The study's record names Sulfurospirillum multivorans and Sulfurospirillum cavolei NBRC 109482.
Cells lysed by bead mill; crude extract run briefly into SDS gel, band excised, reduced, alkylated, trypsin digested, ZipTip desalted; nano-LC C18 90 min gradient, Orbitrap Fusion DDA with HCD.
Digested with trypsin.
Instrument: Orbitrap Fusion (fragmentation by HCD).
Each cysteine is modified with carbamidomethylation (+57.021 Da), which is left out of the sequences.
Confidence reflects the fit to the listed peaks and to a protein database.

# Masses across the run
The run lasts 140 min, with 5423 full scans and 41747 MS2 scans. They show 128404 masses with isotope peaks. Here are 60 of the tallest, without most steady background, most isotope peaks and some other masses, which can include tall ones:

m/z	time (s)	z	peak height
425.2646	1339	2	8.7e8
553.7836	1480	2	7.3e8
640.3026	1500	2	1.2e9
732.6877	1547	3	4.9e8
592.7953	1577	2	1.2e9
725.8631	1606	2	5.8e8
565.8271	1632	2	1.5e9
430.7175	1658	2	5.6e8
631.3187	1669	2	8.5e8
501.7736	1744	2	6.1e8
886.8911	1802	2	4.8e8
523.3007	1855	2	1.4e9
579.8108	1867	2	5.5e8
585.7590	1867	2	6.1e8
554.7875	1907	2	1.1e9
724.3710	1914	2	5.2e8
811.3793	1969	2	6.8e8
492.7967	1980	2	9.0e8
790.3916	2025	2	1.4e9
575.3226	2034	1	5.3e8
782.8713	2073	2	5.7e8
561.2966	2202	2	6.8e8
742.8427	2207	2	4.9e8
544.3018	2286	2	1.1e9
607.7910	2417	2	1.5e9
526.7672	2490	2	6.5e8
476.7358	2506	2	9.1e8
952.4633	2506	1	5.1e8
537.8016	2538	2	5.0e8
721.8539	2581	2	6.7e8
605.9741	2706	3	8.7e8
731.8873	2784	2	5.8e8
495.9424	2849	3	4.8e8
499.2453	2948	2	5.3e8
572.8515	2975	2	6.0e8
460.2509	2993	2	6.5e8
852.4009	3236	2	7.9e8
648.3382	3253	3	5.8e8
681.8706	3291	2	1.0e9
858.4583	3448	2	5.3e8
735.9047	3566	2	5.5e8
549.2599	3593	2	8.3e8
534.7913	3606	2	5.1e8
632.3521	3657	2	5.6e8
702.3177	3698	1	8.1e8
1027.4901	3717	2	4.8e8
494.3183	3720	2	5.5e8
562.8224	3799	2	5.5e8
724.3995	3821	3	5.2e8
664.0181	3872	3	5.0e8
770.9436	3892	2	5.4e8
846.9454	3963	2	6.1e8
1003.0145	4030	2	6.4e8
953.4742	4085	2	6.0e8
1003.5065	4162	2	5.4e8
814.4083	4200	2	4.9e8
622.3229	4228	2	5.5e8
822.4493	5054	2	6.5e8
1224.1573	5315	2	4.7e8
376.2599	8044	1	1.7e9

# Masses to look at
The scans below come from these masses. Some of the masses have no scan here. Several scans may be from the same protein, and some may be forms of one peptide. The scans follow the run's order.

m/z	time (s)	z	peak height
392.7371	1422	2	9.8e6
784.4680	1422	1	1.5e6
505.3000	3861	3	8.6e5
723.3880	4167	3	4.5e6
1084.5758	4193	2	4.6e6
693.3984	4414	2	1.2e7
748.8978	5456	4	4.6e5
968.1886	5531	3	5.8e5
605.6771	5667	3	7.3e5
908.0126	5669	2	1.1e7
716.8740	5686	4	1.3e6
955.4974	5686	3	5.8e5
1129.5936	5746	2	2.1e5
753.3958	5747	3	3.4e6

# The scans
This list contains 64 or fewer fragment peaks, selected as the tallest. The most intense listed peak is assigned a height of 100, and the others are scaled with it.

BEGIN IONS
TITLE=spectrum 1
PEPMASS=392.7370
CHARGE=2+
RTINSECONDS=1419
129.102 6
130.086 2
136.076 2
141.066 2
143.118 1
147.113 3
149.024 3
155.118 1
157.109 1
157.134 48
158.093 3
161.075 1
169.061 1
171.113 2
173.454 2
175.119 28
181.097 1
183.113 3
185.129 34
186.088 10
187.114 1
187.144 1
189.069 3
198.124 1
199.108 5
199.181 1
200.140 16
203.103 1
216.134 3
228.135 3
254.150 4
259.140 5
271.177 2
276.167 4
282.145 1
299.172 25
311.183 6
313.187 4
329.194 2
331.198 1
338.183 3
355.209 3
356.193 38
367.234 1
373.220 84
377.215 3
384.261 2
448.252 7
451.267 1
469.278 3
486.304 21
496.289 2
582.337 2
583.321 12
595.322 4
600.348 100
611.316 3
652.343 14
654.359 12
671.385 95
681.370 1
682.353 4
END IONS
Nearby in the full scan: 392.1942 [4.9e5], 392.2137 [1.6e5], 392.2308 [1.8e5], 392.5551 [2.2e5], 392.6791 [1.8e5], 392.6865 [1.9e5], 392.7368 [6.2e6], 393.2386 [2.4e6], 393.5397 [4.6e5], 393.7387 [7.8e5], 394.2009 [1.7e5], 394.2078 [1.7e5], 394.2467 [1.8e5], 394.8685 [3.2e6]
Assigned peaks:
600.348 y5
671.385 y6
373.220 y3
157.134 a2
356.193 y3-NH3
185.129 b2
175.119 y1
299.172 b3
486.304 y4
200.140 internal NI-CO
654.359 y6-NH3
583.321 y5-NH3
186.088 internal AN
259.140 y2-NH3
199.108 internal PT
276.167 y2
158.093 y1-NH3
355.209 y3-H2O
228.135 internal NI
469.278 y4-NH3
271.177 a3
171.113 internal PT-CO
582.337 y5-H2O
181.097 internal PT-H2O
157.109 y1-H2O
282.145 b3-NH3
Sequence: IANIPTR
Probability: 99%
Apparently also in the isolation window: MGFATTR, 2+, precursor 392.19. Ions: b2 189.069, y3 377.215, y4 448.252, y5 595.322, y6 652.343

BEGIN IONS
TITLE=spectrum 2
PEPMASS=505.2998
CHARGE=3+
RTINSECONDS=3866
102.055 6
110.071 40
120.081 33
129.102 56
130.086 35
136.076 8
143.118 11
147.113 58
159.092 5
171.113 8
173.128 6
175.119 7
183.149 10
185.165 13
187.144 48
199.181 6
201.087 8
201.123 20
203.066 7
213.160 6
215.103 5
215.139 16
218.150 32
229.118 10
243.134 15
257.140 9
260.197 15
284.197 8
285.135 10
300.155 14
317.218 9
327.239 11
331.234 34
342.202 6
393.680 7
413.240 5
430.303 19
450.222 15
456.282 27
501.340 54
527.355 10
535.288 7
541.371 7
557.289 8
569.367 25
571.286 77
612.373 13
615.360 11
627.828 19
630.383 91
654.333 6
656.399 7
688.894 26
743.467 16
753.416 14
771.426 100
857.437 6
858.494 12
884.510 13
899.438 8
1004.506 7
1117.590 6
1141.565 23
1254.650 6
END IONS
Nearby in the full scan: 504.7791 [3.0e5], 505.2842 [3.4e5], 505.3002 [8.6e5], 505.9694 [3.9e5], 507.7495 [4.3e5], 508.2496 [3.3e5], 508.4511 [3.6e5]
Assigned peaks:
771.426 b7
630.383 y6
147.113 y1
129.102 y1-H2O
501.340 y5
130.086 y1-NH3
331.234 y3
218.150 y2
456.282 b4
569.367 b5
201.123 y2-NH3
430.303 y4
743.467 y7
215.139 internal EL-CO
243.134 internal EL
753.416 b7-H2O
300.155 internal EAV
884.510 b8
185.165 internal VL-CO
612.373 y6-H2O
858.494 y8
143.118 internal AV-CO
327.239 b3
229.118 internal VE
284.197 internal AVL
171.113 internal AV
201.087 internal EA
656.399 b6
203.066 internal SD
541.371 a5
102.055 immonium E
213.160 internal VL
342.202 internal VEL
413.240 internal IEAV
Sequence: KVVELSDIEAVLAK
Probability: 99%

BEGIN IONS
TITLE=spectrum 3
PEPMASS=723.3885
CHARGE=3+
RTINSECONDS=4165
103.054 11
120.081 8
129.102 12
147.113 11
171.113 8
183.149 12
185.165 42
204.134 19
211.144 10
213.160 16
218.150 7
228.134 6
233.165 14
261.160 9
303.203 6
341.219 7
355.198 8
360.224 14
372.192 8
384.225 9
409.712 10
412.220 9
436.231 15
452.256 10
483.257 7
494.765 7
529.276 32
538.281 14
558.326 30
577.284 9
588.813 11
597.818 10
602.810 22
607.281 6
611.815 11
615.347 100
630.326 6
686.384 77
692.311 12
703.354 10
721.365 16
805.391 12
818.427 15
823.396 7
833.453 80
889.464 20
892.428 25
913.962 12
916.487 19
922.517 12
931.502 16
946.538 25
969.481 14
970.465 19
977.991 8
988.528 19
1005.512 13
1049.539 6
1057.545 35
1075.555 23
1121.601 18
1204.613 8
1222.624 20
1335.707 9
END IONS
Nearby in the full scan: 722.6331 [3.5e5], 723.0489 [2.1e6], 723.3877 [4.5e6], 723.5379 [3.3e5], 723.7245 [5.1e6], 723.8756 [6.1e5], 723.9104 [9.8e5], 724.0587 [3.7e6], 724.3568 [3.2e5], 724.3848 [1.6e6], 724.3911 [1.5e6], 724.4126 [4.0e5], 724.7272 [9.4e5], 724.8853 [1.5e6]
Assigned peaks:
615.347 y7
833.453 y9
686.384 y8
1057.545 b12-H2O
529.276 b12-H2O^2+
558.326 y6
946.538 y10
1075.555 b12
602.810 b13-H2O^2+
1222.624 b13
204.134 y2
988.528 b11
721.365 b8
931.502 b10
436.231 b5
538.281 b12^2+
233.165 internal FL-CO
360.224 y4
183.149 internal PI-CO
129.102 y1-H2O
611.815 b13^2+
147.113 y1
211.144 internal PI
703.354 b8-H2O
409.712 b9^2+
261.160 internal FL
1335.707 b14
412.220 internal PTGVG
171.113 internal GL
1204.613 b13-H2O
120.081 immonium F
355.198 internal SPIG
494.765 b11^2+
303.203 y3
228.134 internal GLG
Sequence: AGLGHPTSPIGSFLFAGPTGVGK
Probability: 99%

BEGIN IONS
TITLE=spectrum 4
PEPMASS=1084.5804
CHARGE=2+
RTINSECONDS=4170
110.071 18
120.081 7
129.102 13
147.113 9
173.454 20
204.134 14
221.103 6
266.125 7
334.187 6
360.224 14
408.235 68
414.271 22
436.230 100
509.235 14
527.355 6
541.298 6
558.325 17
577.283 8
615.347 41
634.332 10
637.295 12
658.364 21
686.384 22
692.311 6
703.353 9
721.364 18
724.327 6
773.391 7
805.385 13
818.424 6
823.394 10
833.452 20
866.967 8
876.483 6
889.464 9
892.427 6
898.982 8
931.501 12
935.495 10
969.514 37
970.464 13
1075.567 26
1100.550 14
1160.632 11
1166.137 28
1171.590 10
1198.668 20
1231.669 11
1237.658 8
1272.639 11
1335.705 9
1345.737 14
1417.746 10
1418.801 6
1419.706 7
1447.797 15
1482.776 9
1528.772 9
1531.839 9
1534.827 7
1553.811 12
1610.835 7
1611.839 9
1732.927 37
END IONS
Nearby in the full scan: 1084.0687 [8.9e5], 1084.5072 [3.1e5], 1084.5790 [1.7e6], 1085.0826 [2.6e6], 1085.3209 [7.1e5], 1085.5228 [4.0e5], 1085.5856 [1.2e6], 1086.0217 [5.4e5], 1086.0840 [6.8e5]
Same neutral mass as scan 3, in a different charge state and at about the same time. Shared peaks include that scan's b14, y1, y2, y4, y6, y7, y8 and y9.
Assigned peaks:
436.230 b5
408.235 a5
615.347 y7
1732.927 y18
686.384 y8
833.452 y9
110.071 immonium H
721.364 b8
558.325 y6
1447.797 y15
204.134 y2
360.224 y4
129.102 y1-H2O
1553.811 b16
931.501 b10
935.495 y19^2+
634.332 b7
147.113 y1
1335.705 b14
1482.776 b15
703.353 b8-H2O
1611.839 b17 isotope
1237.658 y13
866.967 y18^2+
1534.827 y16
1610.835 b17
120.081 immonium F
541.298 y6-NH3
Sequence: AGLGHPTSPIGSFLFAGPTGVGK
Probability: 99%

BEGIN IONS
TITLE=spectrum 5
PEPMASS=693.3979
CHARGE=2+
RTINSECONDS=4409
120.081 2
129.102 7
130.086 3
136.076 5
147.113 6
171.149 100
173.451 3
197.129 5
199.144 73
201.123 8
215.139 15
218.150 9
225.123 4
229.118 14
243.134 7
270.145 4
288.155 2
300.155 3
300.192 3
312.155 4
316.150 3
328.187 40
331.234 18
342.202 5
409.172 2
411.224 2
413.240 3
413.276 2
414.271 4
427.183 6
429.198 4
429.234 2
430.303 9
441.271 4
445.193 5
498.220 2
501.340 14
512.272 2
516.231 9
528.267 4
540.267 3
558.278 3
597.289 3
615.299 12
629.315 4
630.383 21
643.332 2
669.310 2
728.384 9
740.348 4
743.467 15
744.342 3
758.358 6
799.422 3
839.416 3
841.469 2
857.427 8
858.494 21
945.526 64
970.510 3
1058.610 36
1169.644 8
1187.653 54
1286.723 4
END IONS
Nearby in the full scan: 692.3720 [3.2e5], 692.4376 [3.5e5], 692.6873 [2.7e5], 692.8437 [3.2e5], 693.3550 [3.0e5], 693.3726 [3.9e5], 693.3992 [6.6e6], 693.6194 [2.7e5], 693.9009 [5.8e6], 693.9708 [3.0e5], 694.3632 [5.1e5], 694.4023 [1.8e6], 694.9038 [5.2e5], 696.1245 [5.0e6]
Against scan 2, the neutral mass is about 128.10 Da lighter. Shared peaks include that scan's y1, y2, y3, y4, y5, y6, y7 and y8. Shifted by that mass: scan 2's b3 to 199.144 (b2 here), b4 to 328.187 (b3 here), b5 to 441.271 (b4 here), b7 to 643.332 (b6 here).
Assigned peaks:
171.149 a2
199.144 b2
945.526 y9
1187.653 y11
328.187 b3
1058.610 y10
630.383 y6
858.494 y8
331.234 y3
743.467 y7
215.139 internal EL-CO
501.340 y5
229.118 internal VE
430.303 y4
218.150 y2
201.123 y2-NH3
1169.644 y11-H2O
129.102 y1-H2O
243.134 internal EL
147.113 y1
445.193 internal ELSD
342.202 internal VEL
441.271 b4
1286.723 y12
225.123 internal EL-H2O
429.198 internal DIEA
413.240 internal IEAV
316.150 internal LSD
300.155 internal EAV
130.086 y1-NH3
300.192 a3
429.234 internal VELS
841.469 y8-NH3
643.332 b6
413.276 y4-NH3
Sequence: VVELSDIEAVLAK
Probability: 99%

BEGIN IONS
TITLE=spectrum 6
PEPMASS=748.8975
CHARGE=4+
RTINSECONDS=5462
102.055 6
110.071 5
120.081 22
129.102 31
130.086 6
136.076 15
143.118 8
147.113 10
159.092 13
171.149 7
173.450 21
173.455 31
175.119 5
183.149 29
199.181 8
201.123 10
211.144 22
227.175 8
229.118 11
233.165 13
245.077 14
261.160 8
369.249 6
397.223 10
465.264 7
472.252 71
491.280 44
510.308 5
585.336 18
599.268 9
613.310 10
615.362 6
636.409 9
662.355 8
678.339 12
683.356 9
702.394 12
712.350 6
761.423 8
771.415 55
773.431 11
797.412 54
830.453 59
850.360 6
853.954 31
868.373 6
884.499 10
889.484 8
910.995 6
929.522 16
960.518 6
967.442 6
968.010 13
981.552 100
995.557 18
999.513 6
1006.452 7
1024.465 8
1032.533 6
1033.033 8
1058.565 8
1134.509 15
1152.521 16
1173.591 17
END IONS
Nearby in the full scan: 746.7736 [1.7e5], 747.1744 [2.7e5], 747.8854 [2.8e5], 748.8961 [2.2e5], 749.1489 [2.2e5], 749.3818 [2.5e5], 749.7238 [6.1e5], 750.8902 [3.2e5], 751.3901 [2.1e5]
Assigned peaks:
830.453 y8
797.412 b14^2+
129.102 y1-H2O
853.954 b15^2+
120.081 immonium F
995.557 b8
1173.591 y11
929.522 y9
136.076 immonium Y
968.010 b17^2+
702.394 y6
773.431 y7
201.123 y2-NH3
147.113 y1
599.268 internal PDSAID
683.356 b12^2+
1033.033 b18^2+ isotope
1058.565 y10
465.264 y9^2+
102.055 immonium E
999.513 y19^2+
1032.533 b18^2+
615.362 y5
130.086 y1-NH3
110.071 immonium H
Sequence: KYISDKFLPDSAIDLIDEVGASFHLAK
Probability: 90%

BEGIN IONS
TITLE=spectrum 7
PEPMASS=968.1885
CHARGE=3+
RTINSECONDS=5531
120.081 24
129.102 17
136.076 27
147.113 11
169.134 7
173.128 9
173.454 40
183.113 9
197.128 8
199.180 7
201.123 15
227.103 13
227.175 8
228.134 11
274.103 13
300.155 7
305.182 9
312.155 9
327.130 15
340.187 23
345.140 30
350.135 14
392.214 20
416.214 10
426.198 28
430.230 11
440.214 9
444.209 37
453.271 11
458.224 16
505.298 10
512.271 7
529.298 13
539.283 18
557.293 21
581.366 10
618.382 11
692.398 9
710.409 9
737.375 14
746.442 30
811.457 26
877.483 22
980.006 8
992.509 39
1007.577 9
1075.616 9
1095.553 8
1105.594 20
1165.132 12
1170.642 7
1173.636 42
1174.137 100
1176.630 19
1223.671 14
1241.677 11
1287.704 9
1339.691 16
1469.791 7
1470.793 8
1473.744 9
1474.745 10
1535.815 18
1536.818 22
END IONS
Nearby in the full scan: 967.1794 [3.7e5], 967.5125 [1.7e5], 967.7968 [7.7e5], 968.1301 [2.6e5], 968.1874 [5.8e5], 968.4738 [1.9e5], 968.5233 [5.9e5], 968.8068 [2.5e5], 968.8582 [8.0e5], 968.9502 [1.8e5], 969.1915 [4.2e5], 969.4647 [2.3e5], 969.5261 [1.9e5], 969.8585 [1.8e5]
Assigned peaks:
1174.137 y22^2+ isotope
1173.636 y22^2+
992.509 y10
345.140 internal SEGA
746.442 y8
136.076 immonium Y
340.187 internal PEI
1536.818 y15 isotope
877.483 y9
557.293 b6
392.214 y4
1105.594 y11
1176.630 y12
539.283 b6-H2O
1535.815 y15
129.102 y1-H2O
1339.691 y13
458.224 b5
201.123 b2
274.103 internal SEG
529.298 a6
1165.132 y22-NH3^2+
453.271 internal PEIL
618.382 y6
147.113 y1
430.230 a5
228.134 internal GAV
505.298 y5
581.366 internal PEILK
440.214 b5-H2O
305.182 y3
173.128 a2
312.155 b3-H2O
183.113 b2-H2O
710.409 internal PEILKE
300.155 internal ALD
Sequence: ISEGAVPEILKETPVYALDMGALLSGTK
Probability: 99%

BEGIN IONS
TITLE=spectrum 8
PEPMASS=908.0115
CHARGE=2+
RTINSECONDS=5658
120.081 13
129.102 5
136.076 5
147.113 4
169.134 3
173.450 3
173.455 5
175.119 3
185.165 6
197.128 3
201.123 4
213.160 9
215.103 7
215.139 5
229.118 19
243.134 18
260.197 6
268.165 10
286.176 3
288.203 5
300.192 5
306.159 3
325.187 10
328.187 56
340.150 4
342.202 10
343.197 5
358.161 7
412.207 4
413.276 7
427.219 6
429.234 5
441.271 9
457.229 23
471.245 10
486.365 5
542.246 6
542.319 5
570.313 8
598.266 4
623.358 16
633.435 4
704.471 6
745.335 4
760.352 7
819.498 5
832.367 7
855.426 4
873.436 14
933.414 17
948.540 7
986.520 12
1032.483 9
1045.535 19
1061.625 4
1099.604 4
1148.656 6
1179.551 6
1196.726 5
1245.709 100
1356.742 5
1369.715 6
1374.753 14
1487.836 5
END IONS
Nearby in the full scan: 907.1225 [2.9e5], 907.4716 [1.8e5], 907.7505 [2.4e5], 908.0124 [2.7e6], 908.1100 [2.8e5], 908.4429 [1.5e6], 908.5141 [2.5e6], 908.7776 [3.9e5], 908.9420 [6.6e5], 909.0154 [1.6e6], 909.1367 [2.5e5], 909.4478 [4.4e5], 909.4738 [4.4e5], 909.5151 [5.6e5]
Assigned peaks:
1245.709 y11
328.187 b3
457.229 internal DVLE
229.118 b2
243.134 internal LE
623.358 y11^2+
1374.753 y12
120.081 immonium F
342.202 internal VLE
213.160 internal VL
441.271 b4
570.313 b5
215.103 internal DV
948.540 y8
358.161 internal LED
413.276 a4
704.471 y6
185.165 internal VL-CO
260.197 y2
427.219 internal LEPS
542.246 internal PSLED
1148.656 y10
300.192 a3
215.139 internal LE-CO
1487.836 y13
542.319 a5
1356.742 y12-H2O
819.498 y7
486.365 y4
129.102 y1-H2O
201.123 a2
340.150 internal LED-H2O
1061.625 y9
147.113 y1
633.435 y5
Sequence: IDVLEPSLEDAFLILK
Probability: 99%

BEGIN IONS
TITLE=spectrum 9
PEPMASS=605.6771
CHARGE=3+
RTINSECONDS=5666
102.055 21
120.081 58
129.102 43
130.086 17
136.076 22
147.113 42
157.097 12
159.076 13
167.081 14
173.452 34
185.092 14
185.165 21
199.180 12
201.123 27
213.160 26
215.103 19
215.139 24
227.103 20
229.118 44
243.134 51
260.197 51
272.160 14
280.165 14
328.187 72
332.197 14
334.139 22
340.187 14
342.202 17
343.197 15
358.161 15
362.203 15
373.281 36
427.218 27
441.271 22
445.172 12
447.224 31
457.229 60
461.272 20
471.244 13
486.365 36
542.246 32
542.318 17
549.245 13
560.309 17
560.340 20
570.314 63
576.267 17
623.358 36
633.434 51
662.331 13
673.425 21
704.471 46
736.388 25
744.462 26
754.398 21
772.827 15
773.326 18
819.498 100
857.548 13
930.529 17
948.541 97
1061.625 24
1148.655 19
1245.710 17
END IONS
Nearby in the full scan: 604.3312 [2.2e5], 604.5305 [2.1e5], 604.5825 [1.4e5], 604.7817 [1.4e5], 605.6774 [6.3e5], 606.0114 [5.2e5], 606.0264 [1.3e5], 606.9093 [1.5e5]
Same neutral mass as scan 8, at another charge and at about the same time. The peaks in common include that scan's y5, y6, y7, y8, y9, y10, y11 and y11^2+.
Assigned peaks:
819.498 y7
948.541 y8
328.187 b3
570.314 b5
457.229 internal DVLE
120.081 immonium F
260.197 y2
633.434 y5
243.134 internal LE
704.471 y6
229.118 b2
129.102 y1-H2O
147.113 y1
486.365 y4
623.358 y11^2+
373.281 y3
542.246 internal PSLED
447.224 internal DAFL
201.123 a2
427.218 internal LEPS
213.160 internal VL
736.388 b7-H2O
1061.625 y9
215.139 internal LE-CO
334.139 internal DAF
441.271 b4
754.398 b7
185.165 internal VL-CO
102.055 immonium E
227.103 internal EP
215.103 internal DV
1148.655 y10
342.202 internal VLE
930.529 y8-H2O
1245.710 y11
130.086 y1-NH3
542.318 a5
358.161 internal LED
185.092 internal PS
340.187 internal LEP
332.197 internal AFL
167.081 internal PS-H2O
157.097 internal PS-CO
Sequence: IDVLEPSLEDAFLILK
Probability: 99%

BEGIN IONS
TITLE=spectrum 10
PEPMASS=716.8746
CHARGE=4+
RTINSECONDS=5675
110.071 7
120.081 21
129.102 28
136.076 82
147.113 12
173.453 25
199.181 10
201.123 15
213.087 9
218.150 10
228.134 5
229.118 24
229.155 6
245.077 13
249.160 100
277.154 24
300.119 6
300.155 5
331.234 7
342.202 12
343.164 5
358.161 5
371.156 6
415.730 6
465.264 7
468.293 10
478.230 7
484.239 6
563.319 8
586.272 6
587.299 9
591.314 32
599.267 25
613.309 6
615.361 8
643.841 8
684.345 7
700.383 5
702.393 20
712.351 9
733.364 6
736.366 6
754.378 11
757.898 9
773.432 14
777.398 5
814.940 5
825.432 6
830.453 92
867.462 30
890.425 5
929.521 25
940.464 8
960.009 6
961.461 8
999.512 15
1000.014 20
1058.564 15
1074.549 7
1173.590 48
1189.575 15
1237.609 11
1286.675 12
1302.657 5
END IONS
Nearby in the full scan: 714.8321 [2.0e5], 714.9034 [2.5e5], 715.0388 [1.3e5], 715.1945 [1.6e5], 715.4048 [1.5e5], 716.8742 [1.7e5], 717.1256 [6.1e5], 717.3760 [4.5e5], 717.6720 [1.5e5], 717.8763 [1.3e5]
Relative to scan 6, the neutral mass is about 128.09 Da lighter. Shared peaks include that scan's y6, y7, y8, y9, y9^2+, y10, y11 and y19^2+. Moved by the same mass, divided by the ion's charge: scan 6's b8 to 867.462 (b7 here), b14^2+ to 733.364 (b13^2+ here).
Assigned peaks:
249.160 a2
830.453 y8
136.076 immonium Y
1173.590 y11
867.462 b7
129.102 y1-H2O
929.521 y9
599.267 internal PDSAID
277.154 b2
229.118 internal ID
120.081 immonium F
1000.014 y19^2+ isotope
702.393 y6
1058.564 y10
201.123 y2-NH3
999.512 y19^2+
773.432 y7
245.077 internal DE
342.202 internal IDL
1286.675 y12
147.113 y1
754.378 b6
1237.609 b11
468.293 y4
218.150 y2
213.087 internal PD
757.898 y14^2+
587.299 y11^2+
643.841 y12^2+
615.361 y5
331.234 y3
465.264 y9^2+
110.071 immonium H
478.230 internal SDKF
371.156 internal PDSA
300.119 internal PDS
415.730 y8^2+
484.239 internal PDSAI
736.366 b6-H2O
733.364 b13^2+
300.155 internal AID
228.134 internal VGA
358.161 internal IDE
700.383 y13^2+
Sequence: YISDKFLPDSAIDLIDEVGASFHLAK
Probability: 99%

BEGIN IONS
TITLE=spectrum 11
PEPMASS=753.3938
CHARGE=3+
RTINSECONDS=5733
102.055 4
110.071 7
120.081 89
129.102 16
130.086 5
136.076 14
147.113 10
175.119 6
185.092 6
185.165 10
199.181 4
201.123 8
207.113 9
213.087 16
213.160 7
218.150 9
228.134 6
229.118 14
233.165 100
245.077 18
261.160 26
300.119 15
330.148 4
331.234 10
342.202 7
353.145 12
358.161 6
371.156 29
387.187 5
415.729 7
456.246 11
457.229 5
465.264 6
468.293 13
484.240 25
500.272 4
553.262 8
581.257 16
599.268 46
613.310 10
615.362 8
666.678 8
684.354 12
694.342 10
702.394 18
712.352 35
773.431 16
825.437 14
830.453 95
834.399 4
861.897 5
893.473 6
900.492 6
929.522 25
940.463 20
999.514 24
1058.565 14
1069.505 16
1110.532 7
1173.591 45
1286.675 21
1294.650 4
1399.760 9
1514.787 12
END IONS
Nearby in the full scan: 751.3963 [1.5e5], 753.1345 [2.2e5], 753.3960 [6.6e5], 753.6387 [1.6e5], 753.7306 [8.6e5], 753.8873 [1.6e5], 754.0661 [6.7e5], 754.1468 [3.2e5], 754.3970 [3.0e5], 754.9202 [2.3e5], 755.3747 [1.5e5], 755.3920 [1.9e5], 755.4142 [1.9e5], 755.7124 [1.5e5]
Relative to scan 10, this peptide measures about 606.31 Da lighter. Shared peaks include that scan's y8, y8^2+, y9, y9^2+, y10, y11, y12 and y19^2+. Moved by the same mass: that scan's b7 to 261.160 (b2 here).
Assigned peaks:
233.165 a2
830.453 y8
120.081 immonium F
599.268 internal PDSAID
1173.591 y11
371.156 internal PDSA
261.160 b2
929.522 y9
484.240 internal PDSAI
999.514 y19^2+
1286.675 y12
702.394 y6
245.077 internal DE
213.087 internal PD
773.431 y7
129.102 y1-H2O
300.119 internal PDS
229.118 internal ID
1058.565 y10
468.293 y4
1514.787 y14
147.113 y1
331.234 y3
218.150 y2
1399.760 y13
666.678 y19^3+
615.362 y5
201.123 y2-NH3
342.202 internal IDL
110.071 immonium H
415.729 y8^2+
893.473 y17^2+
185.092 internal PD-CO
228.134 internal VGA
358.161 internal IDE
465.264 y9^2+
387.187 internal DSAI
457.229 internal DLID
130.086 y1-NH3
102.055 immonium E
Sequence: FLPDSAIDLIDEVGASFHLAK
Probability: 99%

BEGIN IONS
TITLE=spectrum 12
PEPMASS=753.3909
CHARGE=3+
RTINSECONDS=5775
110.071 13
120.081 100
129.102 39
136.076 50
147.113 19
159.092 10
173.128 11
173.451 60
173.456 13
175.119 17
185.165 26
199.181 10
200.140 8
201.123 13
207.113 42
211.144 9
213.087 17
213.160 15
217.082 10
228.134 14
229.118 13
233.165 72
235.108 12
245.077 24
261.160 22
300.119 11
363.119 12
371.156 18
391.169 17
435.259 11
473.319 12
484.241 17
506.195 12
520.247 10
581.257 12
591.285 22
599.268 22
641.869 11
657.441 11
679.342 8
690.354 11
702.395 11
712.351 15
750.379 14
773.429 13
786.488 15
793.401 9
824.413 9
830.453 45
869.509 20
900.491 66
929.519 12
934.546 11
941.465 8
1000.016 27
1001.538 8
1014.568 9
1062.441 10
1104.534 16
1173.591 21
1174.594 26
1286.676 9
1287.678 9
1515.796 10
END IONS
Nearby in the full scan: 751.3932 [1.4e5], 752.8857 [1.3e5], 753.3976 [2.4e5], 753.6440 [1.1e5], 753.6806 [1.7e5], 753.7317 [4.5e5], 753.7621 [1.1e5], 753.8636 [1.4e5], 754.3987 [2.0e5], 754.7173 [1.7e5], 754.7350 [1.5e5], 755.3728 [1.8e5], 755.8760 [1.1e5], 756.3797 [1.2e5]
The same precursor as scan 11. The peaks in common include that scan's b2, y1, y6, y7, y8, y9, y11 and y12.
Assigned peaks:
120.081 immonium F
233.165 a2
830.453 y8
129.102 y1-H2O
1174.594 y11 isotope
599.268 internal PDSAID
261.160 b2
1173.591 y11
147.113 y1
371.156 internal PDSA
484.241 internal PDSAI
228.134 internal VGA
110.071 immonium H
773.429 y7
201.123 y2-NH3
929.519 y9
300.119 internal PDS
702.395 y6
1287.678 y12 isotope
1286.676 y12
200.140 y2-H2O
Sequence: FLPDSAIDLIDEVGASFHLAK
Probability: 90%

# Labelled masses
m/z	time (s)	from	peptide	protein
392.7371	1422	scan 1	IANIPTR	clpA
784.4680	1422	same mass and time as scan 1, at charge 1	IANIPTR	clpA
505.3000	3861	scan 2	KVVELSDIEAVLAK	clpA
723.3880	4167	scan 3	AGLGHPTSPIGSFLFAGPTGVGK	clpA
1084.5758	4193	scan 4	AGLGHPTSPIGSFLFAGPTGVGK	clpA
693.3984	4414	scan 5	VVELSDIEAVLAK	clpA
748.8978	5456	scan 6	KYISDKFLPDSAIDLIDEVGASFHLAK	clpA
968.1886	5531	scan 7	ISEGAVPEILKETPVYALDMGALLSGTK	clpA
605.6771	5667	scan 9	IDVLEPSLEDAFLILK	clpA
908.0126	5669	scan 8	IDVLEPSLEDAFLILK	clpA
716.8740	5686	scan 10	YISDKFLPDSAIDLIDEVGASFHLAK	clpA
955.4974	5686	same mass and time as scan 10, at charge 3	YISDKFLPDSAIDLIDEVGASFHLAK	clpA
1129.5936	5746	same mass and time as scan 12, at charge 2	FLPDSAIDLIDEVGASFHLAK	clpA
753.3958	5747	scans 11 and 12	FLPDSAIDLIDEVGASFHLAK	clpA

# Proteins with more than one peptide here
- Scans 1, 2, 3, 4, 5, 6, 7, 8, 9, 10, 11 and 12: 9 peptides of Chaperone protein ClpB (clpA, A0AA86DYQ5). These scans cover residues 220-247, 333-348, 376-402, 406-426 and 466-488 of its 732 residues.